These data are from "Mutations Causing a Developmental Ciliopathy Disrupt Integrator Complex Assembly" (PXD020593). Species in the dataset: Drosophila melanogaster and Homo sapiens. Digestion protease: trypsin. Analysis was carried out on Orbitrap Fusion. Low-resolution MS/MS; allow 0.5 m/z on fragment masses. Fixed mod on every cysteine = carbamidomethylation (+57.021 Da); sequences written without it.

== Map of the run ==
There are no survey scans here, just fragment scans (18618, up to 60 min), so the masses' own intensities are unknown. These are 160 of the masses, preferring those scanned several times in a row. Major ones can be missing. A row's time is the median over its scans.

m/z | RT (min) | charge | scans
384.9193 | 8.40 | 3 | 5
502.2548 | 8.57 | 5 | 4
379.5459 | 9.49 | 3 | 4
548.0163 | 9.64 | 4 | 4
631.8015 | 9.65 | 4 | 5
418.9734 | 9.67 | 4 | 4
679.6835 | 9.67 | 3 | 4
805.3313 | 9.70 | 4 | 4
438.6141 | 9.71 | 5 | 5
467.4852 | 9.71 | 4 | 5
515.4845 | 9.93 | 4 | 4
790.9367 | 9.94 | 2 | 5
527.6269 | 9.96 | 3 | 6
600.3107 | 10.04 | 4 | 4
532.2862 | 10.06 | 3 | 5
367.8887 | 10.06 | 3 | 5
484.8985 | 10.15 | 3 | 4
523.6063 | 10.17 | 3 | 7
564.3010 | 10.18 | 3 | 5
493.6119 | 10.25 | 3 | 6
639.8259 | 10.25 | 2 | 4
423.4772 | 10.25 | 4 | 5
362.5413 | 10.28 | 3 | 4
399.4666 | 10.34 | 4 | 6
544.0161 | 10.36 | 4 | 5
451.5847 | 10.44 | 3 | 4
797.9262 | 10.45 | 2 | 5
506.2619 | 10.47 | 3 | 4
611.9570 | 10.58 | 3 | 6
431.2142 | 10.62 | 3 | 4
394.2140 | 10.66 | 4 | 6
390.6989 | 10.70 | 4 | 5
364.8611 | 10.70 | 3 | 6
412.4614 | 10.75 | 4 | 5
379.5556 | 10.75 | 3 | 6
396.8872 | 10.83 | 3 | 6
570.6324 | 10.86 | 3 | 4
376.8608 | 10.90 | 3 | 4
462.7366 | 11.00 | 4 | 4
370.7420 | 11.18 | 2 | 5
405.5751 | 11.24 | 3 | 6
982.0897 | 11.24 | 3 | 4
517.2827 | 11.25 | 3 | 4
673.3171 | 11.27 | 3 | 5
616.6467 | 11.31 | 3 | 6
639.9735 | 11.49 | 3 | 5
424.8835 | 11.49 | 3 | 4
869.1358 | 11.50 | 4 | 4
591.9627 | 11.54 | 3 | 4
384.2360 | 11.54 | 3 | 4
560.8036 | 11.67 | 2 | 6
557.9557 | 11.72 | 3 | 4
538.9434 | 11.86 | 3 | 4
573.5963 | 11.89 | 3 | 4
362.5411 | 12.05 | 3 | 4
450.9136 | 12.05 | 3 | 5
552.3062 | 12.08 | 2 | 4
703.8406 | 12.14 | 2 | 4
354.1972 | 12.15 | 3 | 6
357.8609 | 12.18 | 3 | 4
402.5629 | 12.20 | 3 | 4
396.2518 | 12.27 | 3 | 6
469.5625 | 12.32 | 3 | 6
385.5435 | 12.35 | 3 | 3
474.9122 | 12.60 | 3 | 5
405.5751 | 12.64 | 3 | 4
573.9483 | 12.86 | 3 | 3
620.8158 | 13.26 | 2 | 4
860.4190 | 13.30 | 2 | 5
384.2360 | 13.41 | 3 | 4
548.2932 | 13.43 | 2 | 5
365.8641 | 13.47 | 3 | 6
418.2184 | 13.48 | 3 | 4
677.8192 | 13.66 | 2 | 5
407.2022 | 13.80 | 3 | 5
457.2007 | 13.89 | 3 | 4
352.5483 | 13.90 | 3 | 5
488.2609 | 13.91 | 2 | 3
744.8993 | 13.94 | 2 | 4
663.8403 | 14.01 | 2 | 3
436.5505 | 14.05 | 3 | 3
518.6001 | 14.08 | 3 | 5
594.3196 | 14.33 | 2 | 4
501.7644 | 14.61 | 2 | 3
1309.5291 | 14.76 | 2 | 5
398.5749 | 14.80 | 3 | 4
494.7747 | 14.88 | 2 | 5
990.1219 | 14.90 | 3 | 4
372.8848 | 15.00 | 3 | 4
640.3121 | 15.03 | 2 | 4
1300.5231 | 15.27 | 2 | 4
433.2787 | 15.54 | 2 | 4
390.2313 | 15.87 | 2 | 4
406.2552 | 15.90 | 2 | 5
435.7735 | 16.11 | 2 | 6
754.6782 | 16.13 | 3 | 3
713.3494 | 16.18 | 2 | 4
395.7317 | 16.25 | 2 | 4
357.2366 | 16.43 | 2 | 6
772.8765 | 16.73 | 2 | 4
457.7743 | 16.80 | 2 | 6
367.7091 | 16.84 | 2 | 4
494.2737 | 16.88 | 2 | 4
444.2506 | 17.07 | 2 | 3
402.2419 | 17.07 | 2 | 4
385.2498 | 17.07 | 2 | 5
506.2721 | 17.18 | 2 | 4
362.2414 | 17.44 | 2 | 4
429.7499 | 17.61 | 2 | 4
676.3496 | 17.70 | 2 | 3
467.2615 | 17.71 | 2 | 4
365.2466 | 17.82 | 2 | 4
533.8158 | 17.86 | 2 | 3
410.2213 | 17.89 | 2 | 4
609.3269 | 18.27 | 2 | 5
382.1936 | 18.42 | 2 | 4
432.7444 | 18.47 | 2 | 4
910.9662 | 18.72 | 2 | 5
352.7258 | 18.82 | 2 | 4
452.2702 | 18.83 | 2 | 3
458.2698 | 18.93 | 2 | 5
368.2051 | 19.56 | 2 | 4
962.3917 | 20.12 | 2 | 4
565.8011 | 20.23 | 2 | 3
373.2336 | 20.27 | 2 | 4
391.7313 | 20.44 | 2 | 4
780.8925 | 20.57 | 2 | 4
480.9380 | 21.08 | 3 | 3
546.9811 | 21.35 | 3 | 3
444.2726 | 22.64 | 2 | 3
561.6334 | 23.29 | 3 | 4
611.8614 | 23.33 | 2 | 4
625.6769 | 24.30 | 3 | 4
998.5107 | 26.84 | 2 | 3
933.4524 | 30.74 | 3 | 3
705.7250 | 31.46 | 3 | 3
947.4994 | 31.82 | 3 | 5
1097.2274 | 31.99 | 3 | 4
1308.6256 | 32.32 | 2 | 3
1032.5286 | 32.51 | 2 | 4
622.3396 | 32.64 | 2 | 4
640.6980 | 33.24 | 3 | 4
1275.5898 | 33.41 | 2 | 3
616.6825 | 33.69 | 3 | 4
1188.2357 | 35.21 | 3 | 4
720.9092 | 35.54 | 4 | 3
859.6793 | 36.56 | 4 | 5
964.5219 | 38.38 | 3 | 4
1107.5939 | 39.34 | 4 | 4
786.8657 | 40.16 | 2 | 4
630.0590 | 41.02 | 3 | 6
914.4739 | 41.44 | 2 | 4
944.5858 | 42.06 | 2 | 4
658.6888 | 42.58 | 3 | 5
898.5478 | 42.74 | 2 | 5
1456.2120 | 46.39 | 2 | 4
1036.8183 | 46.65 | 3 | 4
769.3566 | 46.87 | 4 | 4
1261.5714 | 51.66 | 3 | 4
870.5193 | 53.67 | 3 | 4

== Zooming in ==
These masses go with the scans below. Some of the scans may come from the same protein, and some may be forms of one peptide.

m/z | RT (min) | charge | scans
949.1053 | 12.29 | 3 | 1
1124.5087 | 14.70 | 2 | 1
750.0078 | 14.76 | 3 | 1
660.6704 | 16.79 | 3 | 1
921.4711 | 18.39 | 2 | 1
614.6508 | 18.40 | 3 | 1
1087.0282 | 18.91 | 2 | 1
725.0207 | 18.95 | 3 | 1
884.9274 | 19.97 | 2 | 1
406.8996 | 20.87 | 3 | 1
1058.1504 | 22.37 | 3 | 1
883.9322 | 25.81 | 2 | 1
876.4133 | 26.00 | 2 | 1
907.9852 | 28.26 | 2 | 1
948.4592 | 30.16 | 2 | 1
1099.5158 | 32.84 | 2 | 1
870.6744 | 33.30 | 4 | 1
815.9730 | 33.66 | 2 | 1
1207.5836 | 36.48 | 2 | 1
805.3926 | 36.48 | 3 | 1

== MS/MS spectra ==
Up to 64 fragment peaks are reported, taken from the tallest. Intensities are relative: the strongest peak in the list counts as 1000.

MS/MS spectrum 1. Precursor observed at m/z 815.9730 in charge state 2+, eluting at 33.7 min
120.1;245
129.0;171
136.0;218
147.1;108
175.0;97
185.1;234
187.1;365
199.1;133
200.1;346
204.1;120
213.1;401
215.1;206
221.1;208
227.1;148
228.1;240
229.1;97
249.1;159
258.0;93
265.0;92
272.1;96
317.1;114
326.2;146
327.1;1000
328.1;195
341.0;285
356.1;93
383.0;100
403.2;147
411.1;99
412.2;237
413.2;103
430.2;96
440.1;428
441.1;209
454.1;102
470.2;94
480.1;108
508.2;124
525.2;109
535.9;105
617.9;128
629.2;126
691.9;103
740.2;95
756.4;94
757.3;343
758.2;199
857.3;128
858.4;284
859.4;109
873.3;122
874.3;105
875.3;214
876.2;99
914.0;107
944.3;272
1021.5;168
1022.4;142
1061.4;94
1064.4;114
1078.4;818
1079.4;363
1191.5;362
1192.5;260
Match: VLNILGYTPTELLGK
Probability correct: 0.99
Fragment assignments:
129.0,y1-H2O
136.0,Y immonium
147.1,y1
185.1,a2
204.1,y2
213.1,b2
317.1,y3
327.1,b3
412.2,a4 or y4-H2O
430.2,y4
440.1,b4
525.2,a5
756.4,b7-NH3
757.3,y7
758.2,y7 isotope
857.3,b8-NH3
858.4,y8
859.4,y8 isotope
1021.5,y9
1061.4,y10-NH3
1078.4,y10
1079.4,y10 isotope
1191.5,y11
1192.5,y11 isotope

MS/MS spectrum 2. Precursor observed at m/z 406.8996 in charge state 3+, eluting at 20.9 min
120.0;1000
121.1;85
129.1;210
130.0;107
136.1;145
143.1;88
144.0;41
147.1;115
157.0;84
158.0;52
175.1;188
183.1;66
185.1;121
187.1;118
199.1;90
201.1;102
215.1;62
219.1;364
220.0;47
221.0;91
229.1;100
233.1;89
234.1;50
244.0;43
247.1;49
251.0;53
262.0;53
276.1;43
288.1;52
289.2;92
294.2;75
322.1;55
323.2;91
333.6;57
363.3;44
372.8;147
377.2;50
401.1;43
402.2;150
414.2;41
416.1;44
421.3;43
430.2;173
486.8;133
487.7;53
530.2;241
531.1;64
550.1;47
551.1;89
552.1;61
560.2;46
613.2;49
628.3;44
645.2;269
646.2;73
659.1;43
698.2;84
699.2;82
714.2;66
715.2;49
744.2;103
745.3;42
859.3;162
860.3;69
Match: FVLDVDKLNR
Probability correct: 0.99
Fragment assignments:
120.0,F immonium
157.0,y1-H2O
175.1,y1
219.1,a2
229.1,b2-H2O
247.1,b2
289.2,y2
323.2,y5^2
372.8,y6^2
402.2,y3
430.2,y7^2
486.8,y8^2
530.2,y4
531.1,y4 isotope
645.2,y5
646.2,y5 isotope
744.2,y6
745.3,y6 isotope
859.3,y7
860.3,y7 isotope

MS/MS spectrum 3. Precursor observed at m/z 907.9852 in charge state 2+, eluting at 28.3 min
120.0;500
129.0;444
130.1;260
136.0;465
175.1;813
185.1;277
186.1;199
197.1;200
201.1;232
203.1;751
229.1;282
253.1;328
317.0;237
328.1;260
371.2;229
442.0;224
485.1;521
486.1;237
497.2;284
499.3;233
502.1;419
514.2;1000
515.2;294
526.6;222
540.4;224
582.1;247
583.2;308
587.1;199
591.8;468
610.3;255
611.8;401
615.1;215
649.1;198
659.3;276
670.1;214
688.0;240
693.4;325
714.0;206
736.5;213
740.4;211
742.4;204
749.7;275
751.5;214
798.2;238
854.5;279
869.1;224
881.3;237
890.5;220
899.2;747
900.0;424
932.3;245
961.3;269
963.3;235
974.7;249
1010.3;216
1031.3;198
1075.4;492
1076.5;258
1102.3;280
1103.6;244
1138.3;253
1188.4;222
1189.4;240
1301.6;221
Match: LREDLINMLSQPMVR
Probability correct: 0.90
Fragment assignments:
175.1,y1
253.1,b2-NH3
371.2,a3
497.2,b4-NH3
502.1,y4
514.2,b4
515.2,b4 isotope
610.3,b5-NH3
740.4,b6
854.5,b7
899.2,p-H2O^2
961.3,y8
1075.4,y9
1076.5,y9 isotope
1188.4,y10
1301.6,y11

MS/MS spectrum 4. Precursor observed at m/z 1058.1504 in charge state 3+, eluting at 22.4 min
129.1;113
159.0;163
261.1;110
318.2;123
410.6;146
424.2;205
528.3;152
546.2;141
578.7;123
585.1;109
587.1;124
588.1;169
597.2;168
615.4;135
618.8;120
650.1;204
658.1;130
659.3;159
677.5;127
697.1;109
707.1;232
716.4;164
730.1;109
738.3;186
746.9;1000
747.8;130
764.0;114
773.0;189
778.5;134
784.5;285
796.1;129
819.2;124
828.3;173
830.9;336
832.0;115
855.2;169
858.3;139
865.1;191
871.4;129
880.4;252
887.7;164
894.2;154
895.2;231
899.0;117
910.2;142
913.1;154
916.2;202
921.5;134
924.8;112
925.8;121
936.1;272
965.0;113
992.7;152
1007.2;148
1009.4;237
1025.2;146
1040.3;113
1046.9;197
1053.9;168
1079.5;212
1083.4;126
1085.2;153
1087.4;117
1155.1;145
Match: NFHFLIGSNETSGGGSPASMSSAASAGSSSAGGGK
Probability correct: 0.90
Fragment assignments:
261.1,y3
318.2,y4
650.1,y8
659.3,b5
707.1,y9
784.5,y19^2
865.1,y11
913.1,y23^2
916.2,b8
936.1,y12
1007.2,y13 or y25^2
1083.4,b22^2

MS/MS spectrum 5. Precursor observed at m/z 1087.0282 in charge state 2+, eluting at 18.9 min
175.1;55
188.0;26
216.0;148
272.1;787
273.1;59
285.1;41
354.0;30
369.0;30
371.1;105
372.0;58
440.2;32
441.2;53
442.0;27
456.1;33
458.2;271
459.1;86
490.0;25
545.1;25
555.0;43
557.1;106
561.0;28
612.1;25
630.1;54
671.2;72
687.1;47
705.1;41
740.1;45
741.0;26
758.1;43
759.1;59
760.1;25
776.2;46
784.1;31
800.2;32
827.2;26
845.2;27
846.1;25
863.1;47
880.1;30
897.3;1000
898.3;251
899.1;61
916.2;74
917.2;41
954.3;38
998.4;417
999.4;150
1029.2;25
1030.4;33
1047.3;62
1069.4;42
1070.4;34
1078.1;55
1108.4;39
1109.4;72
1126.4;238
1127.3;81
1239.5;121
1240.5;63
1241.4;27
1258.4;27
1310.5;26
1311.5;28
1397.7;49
Match: NTSSSGGGGASALQTPENVSVPR
Probability correct: 0.99
Fragment assignments:
175.1,y1
188.0,a2
216.0,b2
272.1,y2
285.1,b3-H2O
354.0,y3-NH3
371.1,y3
440.2,y4-H2O
441.2,y4-NH3
458.2,y4
557.1,y5
630.1,b8-H2O
671.2,y6
687.1,b9-H2O
705.1,b9
758.1,b10-H2O
759.1,b10-NH3
760.1,b10-NH3 isotope
776.2,b10
800.2,y7
845.2,b11-H2O
863.1,b11
897.3,y8
898.3,y8 isotope
916.2,b12-H2O
998.4,y9
999.4,y9 isotope
1030.4,b13-NH3
1047.3,b13
1078.1,p-H2O^2
1108.4,y10-H2O
1109.4,y10-NH3
1126.4,y10
1127.3,y10 isotope
1239.5,y11
1240.5,y11 isotope
1258.4,b15-H2O
1397.7,y13

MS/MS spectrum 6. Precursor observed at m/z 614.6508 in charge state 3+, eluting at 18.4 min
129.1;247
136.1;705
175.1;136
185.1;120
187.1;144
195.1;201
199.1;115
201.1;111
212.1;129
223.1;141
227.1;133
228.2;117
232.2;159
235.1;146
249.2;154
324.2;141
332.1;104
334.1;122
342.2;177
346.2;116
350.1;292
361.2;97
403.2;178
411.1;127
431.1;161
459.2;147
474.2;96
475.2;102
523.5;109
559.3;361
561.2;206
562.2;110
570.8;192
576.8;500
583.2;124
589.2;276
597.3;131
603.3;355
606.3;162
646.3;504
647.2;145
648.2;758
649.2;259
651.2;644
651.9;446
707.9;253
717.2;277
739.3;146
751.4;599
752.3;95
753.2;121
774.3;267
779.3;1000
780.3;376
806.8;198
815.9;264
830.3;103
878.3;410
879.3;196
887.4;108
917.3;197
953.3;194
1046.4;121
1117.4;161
Match: NPESLALAESIKNEGNR
Probability correct: 0.99
Fragment assignments:
175.1,y1
212.1,b2
346.2,y3
411.1,b4-NH3 or y11^3
459.2,y8^2
475.2,y4
559.3,y10^2
576.8,y16^3
589.2,y5
651.2,y12^2
707.9,y13^2
717.2,y6
751.4,y14^2
815.9,y15^2
830.3,y7
917.3,y8
1046.4,y9
1117.4,y10

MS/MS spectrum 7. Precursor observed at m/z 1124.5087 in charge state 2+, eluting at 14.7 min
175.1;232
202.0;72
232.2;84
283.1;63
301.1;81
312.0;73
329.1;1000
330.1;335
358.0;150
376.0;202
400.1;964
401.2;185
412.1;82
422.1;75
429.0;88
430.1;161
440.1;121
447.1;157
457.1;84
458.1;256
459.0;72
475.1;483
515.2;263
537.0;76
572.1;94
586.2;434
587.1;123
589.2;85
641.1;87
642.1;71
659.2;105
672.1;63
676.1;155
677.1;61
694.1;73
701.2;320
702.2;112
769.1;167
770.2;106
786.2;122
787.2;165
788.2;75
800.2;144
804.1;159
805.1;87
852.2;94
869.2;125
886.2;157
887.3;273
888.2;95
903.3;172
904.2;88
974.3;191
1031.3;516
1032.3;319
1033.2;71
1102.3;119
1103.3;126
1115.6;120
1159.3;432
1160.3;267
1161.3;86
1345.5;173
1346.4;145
Match: SSSNVNSQVGEGAGSSVDADAPGR
Probability correct: 0.99
Fragment assignments:
175.1,y1 or b2
312.0,y3-NH3
329.1,y3
358.0,b4-H2O
376.0,b4
400.1,y4
401.2,y4 isotope
447.1,a5
457.1,b5-H2O
458.1,b5-NH3
459.0,b5-NH3 isotope
475.1,b5
515.2,y5
572.1,b6-NH3
586.2,y6
587.1,y6 isotope
589.2,b6
659.2,b7-NH3
676.1,b7
677.1,b7 isotope
701.2,y7
702.2,y7 isotope
786.2,b8-H2O
787.2,b8-NH3
788.2,b8-NH3 isotope
800.2,y8
804.1,b8
805.1,b8 isotope
869.2,y9-H2O
886.2,b9-NH3
887.3,y9
888.2,y9 isotope
903.3,b9
904.2,b9 isotope
974.3,y10
1031.3,y11
1032.3,y11 isotope
1102.3,y12
1115.6,p-H2O^2
1159.3,y13
1160.3,y13 isotope
1345.5,y15
1346.4,y15 isotope

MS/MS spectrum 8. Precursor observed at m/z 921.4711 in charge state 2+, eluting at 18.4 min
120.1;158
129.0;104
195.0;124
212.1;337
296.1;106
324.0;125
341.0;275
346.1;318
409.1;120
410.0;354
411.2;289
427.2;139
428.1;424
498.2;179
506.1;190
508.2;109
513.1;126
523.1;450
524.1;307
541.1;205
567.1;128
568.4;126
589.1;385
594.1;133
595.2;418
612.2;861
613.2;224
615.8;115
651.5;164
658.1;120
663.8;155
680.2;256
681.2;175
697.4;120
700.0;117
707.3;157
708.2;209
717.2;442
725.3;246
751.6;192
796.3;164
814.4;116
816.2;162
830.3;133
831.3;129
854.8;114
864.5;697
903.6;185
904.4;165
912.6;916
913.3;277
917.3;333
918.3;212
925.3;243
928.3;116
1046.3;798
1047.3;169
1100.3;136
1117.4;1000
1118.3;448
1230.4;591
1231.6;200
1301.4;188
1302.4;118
The same neutral mass as scan 6, in a different charge state and at about the same time. Recurring here: scan 6's y3, y5, y6, y7, y8, y9, y10 and y12^2.
Match: NPESLALAESIKNEGNR
Probability correct: 0.99
Fragment assignments:
195.0,b2-NH3
212.1,b2
324.0,b3-NH3
341.0,b3
346.1,y3
410.0,b4-H2O
428.1,b4
513.1,a5
523.1,b5-H2O
541.1,b5
589.1,y5
594.1,b6-H2O
595.2,b6-NH3
612.2,b6
613.2,b6 isotope
615.8,y11^2
651.5,y12^2
707.3,b7-H2O
708.2,b7-NH3
717.2,y6
725.3,b7
796.3,b8
830.3,y7
864.5,y16^2
912.6,p-H2O^2
917.3,y8
918.3,y8 isotope
925.3,b9
1046.3,y9
1047.3,y9 isotope
1100.3,y10-NH3
1117.4,y10
1118.3,y10 isotope
1230.4,y11
1231.6,y11 isotope
1301.4,y12
1302.4,y12 isotope

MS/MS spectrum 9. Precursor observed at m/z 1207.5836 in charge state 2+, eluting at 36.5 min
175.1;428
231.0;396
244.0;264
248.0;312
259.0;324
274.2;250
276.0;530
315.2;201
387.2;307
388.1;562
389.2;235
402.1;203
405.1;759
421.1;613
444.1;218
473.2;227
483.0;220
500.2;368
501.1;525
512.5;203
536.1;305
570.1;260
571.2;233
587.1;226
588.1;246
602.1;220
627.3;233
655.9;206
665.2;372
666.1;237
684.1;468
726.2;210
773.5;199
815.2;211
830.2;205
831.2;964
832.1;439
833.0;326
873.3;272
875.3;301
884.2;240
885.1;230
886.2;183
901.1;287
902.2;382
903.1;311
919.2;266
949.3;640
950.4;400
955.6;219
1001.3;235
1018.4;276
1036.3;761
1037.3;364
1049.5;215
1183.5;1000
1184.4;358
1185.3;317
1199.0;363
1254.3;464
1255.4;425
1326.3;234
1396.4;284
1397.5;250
Match: QFELSNEAVAAAFSGNLEDFVR
Probability correct: 0.99
Fragment assignments:
175.1,y1
248.0,a2
259.0,b2-NH3
274.2,y2
276.0,b2
388.1,b3-NH3
405.1,b3
421.1,y3
500.2,b4-H2O
501.1,b4-NH3
536.1,y4
587.1,b5-H2O
588.1,b5-NH3
665.2,y5
830.2,b7-H2O
831.2,b7-NH3
832.1,b7-NH3 isotope
902.2,b8-NH3
919.2,b8
949.3,y8
950.4,y8 isotope
1001.3,b9-NH3
1018.4,b9 or y9-H2O
1036.3,y9
1037.3,y9 isotope
1183.5,y10
1184.4,y10 isotope
1254.3,y11
1255.4,y11 isotope

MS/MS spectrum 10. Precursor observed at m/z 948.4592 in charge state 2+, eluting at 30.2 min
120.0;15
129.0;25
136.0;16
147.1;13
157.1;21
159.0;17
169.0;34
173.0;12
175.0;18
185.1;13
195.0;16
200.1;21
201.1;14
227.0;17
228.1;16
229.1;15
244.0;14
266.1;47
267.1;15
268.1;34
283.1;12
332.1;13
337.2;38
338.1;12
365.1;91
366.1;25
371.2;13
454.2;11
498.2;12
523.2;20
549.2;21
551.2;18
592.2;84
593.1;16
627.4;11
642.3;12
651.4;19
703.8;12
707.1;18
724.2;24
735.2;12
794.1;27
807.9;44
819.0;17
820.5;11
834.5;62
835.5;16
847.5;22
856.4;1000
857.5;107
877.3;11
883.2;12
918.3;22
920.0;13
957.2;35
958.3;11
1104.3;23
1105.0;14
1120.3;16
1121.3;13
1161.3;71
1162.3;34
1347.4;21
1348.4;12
Match: ALPPAVWGFYSDGCSIR
Probability correct: 0.99
Fragment assignments:
549.2,b6
592.2,y5
593.1,y5 isotope
794.1,y7
807.9,y14^2
856.4,y15^2
957.2,y8
958.3,y8 isotope
1104.3,y9
1161.3,y10
1162.3,y10 isotope
1347.4,y11
1348.4,y11 isotope

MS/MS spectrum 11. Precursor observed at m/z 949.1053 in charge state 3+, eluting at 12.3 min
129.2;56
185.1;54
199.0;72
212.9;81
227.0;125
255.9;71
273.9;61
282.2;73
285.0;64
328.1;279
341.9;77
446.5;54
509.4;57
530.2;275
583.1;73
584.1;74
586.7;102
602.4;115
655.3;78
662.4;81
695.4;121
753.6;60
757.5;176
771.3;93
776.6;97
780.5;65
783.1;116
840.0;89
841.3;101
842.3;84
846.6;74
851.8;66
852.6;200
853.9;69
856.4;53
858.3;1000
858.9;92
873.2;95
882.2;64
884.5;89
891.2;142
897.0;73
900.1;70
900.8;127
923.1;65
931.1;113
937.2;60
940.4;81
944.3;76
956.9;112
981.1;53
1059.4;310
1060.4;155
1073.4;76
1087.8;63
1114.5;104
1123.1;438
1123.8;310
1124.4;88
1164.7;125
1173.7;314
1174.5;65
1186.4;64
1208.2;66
Match: ASDPETPTSVARDENTDPATEKQEEK
Probability correct: 0.90
Fragment assignments:
129.2,y1-H2O
273.9,b3
446.5,y7^2
530.2,y9^2
655.3,b13-H2O^2
695.4,y12^2
771.3,a8
783.1,y21^3
858.3,y23^3
931.1,y16^2
1059.4,y9
1060.4,y9 isotope
1114.5,y20-NH3^2 or y20-H2O^2
1123.1,y20^2
1164.7,y21-H2O^2
1173.7,y21^2

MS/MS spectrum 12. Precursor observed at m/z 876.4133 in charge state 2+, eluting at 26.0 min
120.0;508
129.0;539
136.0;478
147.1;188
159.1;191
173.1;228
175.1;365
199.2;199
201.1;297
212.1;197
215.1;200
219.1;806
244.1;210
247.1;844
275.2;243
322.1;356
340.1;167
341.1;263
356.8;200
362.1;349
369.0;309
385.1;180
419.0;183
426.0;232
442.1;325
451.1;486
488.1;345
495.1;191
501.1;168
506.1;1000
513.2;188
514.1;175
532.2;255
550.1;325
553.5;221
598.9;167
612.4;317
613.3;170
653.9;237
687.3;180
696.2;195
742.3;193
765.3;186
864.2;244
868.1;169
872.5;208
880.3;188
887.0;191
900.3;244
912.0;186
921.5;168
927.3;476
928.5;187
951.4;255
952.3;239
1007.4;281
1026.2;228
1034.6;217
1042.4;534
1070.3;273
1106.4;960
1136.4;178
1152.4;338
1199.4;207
Match: [-17.0265]-QSGLGSSSNSSNLVEFR
Probability correct: 0.99
Fragment assignments:
120.0,F immonium
175.1,y1
322.1,y2
341.1,a4
369.0,b4
426.0,b5
451.1,y3
495.1,b6-H2O
513.2,b6
532.2,y4-H2O
550.1,y4
687.3,b8
951.4,y8
1152.4,y10

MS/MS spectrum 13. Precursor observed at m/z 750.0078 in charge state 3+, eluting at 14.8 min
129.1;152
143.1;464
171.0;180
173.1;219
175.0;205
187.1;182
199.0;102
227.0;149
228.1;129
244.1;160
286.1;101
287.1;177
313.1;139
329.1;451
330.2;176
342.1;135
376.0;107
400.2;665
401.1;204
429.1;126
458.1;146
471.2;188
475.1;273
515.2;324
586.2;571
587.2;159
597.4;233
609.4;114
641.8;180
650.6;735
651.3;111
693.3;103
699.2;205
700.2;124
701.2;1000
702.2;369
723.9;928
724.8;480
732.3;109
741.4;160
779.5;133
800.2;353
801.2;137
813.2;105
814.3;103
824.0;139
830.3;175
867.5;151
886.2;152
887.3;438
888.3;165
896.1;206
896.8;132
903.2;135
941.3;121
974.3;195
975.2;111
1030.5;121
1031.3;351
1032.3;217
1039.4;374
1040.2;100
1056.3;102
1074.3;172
Same neutral mass as scan 7, at another charge and at about the same time. Shared peaks include that scan's y4, y5, y6, y7, y8, y9, y10 and y11.
Match: SSSNVNSQVGEGAGSSVDADAPGR
Probability correct: 0.99
Fragment assignments:
175.0,y1 or b2
244.1,b3-H2O
329.1,y3
376.0,b4
400.2,y4
401.1,y4 isotope
458.1,b5-NH3
475.1,b5
515.2,y5
586.2,y6
587.2,y6 isotope
609.4,b13^2
701.2,y7
702.2,y7 isotope
800.2,y8
801.2,y8 isotope
830.3,y18^2
867.5,b19^2
887.3,y9
888.3,y9 isotope
974.3,y10
975.2,y10 isotope
1031.3,y11
1032.3,y11 isotope

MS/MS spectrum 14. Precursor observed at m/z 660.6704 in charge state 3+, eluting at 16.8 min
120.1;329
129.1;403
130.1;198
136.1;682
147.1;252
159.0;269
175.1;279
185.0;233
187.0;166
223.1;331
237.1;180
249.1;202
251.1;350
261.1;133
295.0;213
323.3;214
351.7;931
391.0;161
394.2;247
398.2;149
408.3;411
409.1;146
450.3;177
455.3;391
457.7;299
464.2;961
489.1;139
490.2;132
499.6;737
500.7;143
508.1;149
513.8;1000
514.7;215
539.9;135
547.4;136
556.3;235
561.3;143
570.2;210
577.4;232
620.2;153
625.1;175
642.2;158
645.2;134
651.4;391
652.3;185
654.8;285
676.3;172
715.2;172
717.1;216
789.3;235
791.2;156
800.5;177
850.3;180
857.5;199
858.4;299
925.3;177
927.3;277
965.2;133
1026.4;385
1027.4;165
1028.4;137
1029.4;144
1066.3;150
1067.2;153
Match: HLLGSHGLVTSSMQEAANK
Probability correct: 0.99
Fragment assignments:
129.1,y1-H2O
147.1,y1
223.1,a2
251.1,b2
261.1,y2
323.3,b6^2
351.7,b7^2
408.3,b8^2
457.7,b9^2
508.1,b5 or b10^2
539.9,y16^3
645.2,b6
654.8,p-H2O^3
789.3,b15^2

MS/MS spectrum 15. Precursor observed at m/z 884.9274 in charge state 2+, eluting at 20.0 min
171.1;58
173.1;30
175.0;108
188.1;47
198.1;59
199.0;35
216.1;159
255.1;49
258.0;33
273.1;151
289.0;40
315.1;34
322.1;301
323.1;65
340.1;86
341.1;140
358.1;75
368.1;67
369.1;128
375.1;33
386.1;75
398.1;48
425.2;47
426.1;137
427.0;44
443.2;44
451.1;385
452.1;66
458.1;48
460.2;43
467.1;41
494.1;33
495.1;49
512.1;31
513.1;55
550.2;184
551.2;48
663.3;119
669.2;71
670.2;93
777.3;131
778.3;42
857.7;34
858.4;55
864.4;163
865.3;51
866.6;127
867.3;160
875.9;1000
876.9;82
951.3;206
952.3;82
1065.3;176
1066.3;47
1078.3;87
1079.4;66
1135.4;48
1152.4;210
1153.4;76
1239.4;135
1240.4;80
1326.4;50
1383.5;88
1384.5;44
Against scan 12, the neutral mass is about 17.03 Da heavier. Recurring here: that scan's y1, y2, y3, y4, y8 and y10. Moved by the same mass: scan 12's b4 to 386.1, b5 to 443.2.
Match: QSGLGSSSNSSNLVEFR
Probability correct: 0.99
Fragment assignments:
175.0,y1
188.1,a2
198.1,b2-H2O
216.1,b2
255.1,b3-H2O
273.1,b3
322.1,y2
358.1,a4
368.1,b4-H2O
369.1,b4-NH3
386.1,b4
425.2,b5-H2O
426.1,b5-NH3
427.0,b5-NH3 isotope
443.2,b5
451.1,y3
452.1,y3 isotope
467.1,y8-H2O^2
512.1,b6-H2O
513.1,b6-NH3
550.2,y4
551.2,y4 isotope
663.3,y5
777.3,y6
778.3,y6 isotope
864.4,y7
865.3,y7 isotope
875.9,p-H2O^2
951.3,y8
952.3,y8 isotope
1065.3,y9
1066.3,y9 isotope
1078.3,a12
1135.4,y10-NH3
1152.4,y10
1153.4,y10 isotope
1239.4,y11
1240.4,y11 isotope
1326.4,y12
1383.5,y13
1384.5,y13 isotope

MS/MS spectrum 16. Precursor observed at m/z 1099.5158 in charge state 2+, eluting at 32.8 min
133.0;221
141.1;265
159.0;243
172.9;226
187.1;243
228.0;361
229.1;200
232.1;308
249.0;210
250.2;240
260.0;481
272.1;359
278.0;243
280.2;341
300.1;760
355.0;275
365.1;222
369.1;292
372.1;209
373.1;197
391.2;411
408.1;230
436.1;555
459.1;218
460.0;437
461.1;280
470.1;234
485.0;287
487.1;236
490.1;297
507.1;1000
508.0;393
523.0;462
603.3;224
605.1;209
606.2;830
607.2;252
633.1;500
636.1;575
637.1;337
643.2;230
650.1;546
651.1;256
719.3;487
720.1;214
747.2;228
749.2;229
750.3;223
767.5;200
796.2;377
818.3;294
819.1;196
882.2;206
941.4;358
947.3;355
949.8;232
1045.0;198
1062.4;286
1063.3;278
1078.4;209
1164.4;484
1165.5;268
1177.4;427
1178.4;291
Match: DGSLNYIEEN[+0.9840]DEVLVAGFGR
Probability correct: 0.85
Fragment assignments:
172.9,b2
232.1,y2 or a3
260.0,b3
355.0,b4-H2O
373.1,b4
436.1,y4
459.1,a5
470.1,b5-NH3
487.1,b5
490.1,y5-NH3
507.1,y5
508.0,y5 isotope
606.2,y6
607.2,y6 isotope
633.1,b6-NH3
650.1,b6
651.1,b6 isotope
719.3,y7
720.1,y7 isotope
818.3,y8
819.1,y8 isotope
947.3,y9
1062.4,y10
1177.4,y11
1178.4,y11 isotope

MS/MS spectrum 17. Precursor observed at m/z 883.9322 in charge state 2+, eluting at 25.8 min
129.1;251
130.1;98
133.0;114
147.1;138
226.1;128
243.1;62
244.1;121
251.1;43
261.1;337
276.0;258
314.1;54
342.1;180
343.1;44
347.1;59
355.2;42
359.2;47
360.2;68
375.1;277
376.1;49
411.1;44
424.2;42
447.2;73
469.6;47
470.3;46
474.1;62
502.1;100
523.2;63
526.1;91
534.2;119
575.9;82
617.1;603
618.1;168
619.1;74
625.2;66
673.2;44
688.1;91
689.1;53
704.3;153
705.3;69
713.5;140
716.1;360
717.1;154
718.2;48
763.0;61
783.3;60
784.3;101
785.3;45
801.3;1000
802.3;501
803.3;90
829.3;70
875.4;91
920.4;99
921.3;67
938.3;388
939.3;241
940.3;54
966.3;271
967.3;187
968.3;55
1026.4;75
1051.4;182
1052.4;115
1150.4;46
Match: [-17.0265]-QMVCDVLHPGLSSVNK
Probability correct: 0.99
Fragment assignments:
129.1,y1-H2O
147.1,y1
226.1,b2-NH3
244.1,y2-NH3
261.1,y2
314.1,a3
342.1,b3 or y3-H2O
360.2,y3
447.2,y4
469.6,y9^2
474.1,a4
502.1,b4
526.1,y10^2
534.2,y5
575.9,y11^2
617.1,b5
618.1,b5 isotope
688.1,a6
704.3,y7
705.3,y7 isotope
713.5,y13^2
716.1,b6
717.1,b6 isotope
763.0,y14^2
783.3,y8-H2O
784.3,y8-NH3
785.3,y8-NH3 isotope
801.3,y8
802.3,y8 isotope
829.3,b7
920.4,y9-H2O
938.3,y9
939.3,y9 isotope
966.3,b8
967.3,b8 isotope
1051.4,y10
1052.4,y10 isotope
1150.4,y11

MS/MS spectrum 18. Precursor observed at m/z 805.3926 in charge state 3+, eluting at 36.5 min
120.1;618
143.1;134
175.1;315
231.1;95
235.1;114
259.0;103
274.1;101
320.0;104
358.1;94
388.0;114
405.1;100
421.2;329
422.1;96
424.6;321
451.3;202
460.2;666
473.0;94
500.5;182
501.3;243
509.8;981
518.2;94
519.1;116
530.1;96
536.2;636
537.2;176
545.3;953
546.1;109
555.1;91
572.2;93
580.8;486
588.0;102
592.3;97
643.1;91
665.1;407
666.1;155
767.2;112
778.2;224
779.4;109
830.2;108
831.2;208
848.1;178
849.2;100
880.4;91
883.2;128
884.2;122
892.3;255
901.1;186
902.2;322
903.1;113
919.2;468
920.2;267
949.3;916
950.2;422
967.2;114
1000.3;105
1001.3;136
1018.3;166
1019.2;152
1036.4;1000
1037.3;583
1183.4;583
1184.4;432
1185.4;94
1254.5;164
The same neutral mass as scan 9, in a different charge state and at about the same time. The peaks in common include that scan's y2, y3, y4, y5, y8, y9, y10 and y11.
Match: QFELSNEAVAAAFSGNLEDFVR
Probability correct: 0.99
Fragment assignments:
120.1,F immonium
175.1,y1
274.1,y2
388.0,b3-NH3
405.1,b3
421.2,y3
422.1,y3 isotope
424.6,b7^2
509.8,b9^2
518.2,b4 or y4-H2O
519.1,y4-NH3 or y9^2
536.2,y4
537.2,y4 isotope
545.3,b10^2
580.8,b11^2
588.0,b5-NH3
592.3,y10^2
665.1,y5
666.1,y5 isotope
778.2,y6
779.4,y6 isotope
830.2,b7-H2O
831.2,b7-NH3
848.1,b7 or y16^2
892.3,y7
902.2,b8-NH3
903.1,b8-NH3 isotope
919.2,b8
920.2,b8 isotope
949.3,y8
950.2,y8 isotope
1000.3,b9-H2O
1001.3,b9-NH3
1018.3,b9
1036.4,y9
1037.3,y9 isotope
1183.4,y10
1184.4,y10 isotope
1254.5,y11

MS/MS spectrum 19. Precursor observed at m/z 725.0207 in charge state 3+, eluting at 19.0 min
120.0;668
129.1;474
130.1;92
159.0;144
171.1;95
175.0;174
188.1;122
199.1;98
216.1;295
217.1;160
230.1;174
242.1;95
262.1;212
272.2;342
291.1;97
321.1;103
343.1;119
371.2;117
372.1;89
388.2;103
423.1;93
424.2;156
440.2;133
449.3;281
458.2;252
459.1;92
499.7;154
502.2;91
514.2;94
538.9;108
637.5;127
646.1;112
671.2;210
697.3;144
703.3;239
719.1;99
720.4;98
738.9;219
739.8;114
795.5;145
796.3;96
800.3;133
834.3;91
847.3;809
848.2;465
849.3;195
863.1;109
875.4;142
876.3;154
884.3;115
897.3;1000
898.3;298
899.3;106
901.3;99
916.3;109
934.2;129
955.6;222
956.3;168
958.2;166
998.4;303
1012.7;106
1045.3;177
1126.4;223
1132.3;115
The same neutral mass as scan 5, at another charge and at about the same time. Recurring here: that scan's y2, y3, y4, y6, y7, y8, y9 and y10.
Match: NTSSSGGGGASALQTPENVSVPR
Probability correct: 0.99
Fragment assignments:
175.0,y1
188.1,a2
216.1,b2
272.2,y2
371.2,y3
458.2,y4
671.2,y6
719.1,p-H2O^3
800.3,y7
863.1,b11
897.3,y8
898.3,y8 isotope
916.3,b12-H2O
934.2,b12
998.4,y9
1126.4,y10

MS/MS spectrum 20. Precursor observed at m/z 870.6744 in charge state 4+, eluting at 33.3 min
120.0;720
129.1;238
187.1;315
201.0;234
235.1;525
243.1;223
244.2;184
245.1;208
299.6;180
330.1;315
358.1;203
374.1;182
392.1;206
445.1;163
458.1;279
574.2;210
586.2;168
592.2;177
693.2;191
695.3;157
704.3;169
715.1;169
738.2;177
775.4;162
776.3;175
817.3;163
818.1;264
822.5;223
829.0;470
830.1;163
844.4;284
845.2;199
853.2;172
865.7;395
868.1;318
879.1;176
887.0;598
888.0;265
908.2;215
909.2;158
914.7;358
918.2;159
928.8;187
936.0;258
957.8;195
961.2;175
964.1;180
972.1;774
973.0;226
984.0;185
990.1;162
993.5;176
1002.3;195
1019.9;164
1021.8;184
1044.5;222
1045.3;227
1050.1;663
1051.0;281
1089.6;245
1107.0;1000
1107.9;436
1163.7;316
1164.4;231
Match: FSIEDFEGAGTINGVAVHEFSIDSLEEKPWR
Probability correct: 0.99
Fragment assignments:
120.0,F immonium
235.1,b2
330.1,b3-H2O
358.1,y5^2
458.1,y3
574.2,b5-H2O
586.2,y4
592.2,b5
776.3,y20^3
829.0,y22^3
844.4,y6
845.2,y6 isotope
868.1,b7
887.0,y14^2
914.7,y25^3
972.1,y16^2
1021.8,y17^2
1044.5,y8
1050.1,y18^2
1107.0,y19^2
1163.7,y20^2

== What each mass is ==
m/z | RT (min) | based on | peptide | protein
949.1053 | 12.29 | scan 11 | ASDPETPTSVARDENTDPATEKQEEK | Rpn13
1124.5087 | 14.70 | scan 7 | SSSNVNSQVGEGAGSSVDADAPGR | Rpn13
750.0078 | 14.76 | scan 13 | SSSNVNSQVGEGAGSSVDADAPGR | Rpn13
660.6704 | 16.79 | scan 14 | HLLGSHGLVTSSMQEAANK | MOG interacting and ectopic P-granules protein 1 (Q3KN57)
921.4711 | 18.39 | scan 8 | NPESLALAESIKNEGNR | Sgt
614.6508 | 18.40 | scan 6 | NPESLALAESIKNEGNR | Sgt
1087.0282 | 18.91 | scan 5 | NTSSSGGGGASALQTPENVSVPR | Rpn13
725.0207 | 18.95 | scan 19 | NTSSSGGGGASALQTPENVSVPR | Rpn13
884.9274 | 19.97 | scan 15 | QSGLGSSSNSSNLVEFR | Rpn13
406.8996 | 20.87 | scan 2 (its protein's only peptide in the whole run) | FVLDVDKLNR | Secp43 (rests on one peptide)
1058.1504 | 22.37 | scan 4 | NFHFLIGSNETSGGGSPASMSSAASAGSSSAGGGK | trr
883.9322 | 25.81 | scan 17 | [-17.0265]-QMVCDVLHPGLSSVNK | RpS24
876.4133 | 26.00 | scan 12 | [-17.0265]-QSGLGSSSNSSNLVEFR | Rpn13
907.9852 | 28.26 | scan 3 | LREDLINMLSQPMVR | Sgt
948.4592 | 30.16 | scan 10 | ALPPAVWGFYSDGCSIR | NO66
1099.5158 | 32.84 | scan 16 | DGSLNYIEEN[+0.9840]DEVLVAGFGR | RpS23
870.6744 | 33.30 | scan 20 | FSIEDFEGAGTINGVAVHEFSIDSLEEKPWR | Fip1
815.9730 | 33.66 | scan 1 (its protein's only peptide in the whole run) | VLNILGYTPTELLGK | tgo (rests on one peptide)
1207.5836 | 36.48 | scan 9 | QFELSNEAVAAAFSGNLEDFVR | Rpn13
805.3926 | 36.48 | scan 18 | QFELSNEAVAAAFSGNLEDFVR | Rpn13

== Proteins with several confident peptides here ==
- Scans 3, 6 and 8: 2 peptides of LD24721p (Sgt, Q9VJD4). These scans cover residues 109-125 and 240-254 of its 331 residues.
- Scans 5, 7, 9, 11, 12, 13, 15, 18 and 19: 5 peptides of Proteasomal ubiquitin receptor ADRM1 homolog (Rpn13, Q7K2G1). These scans cover residues 5-21, 182-204, 217-240, 318-339 and 362-387 of its 389 residues.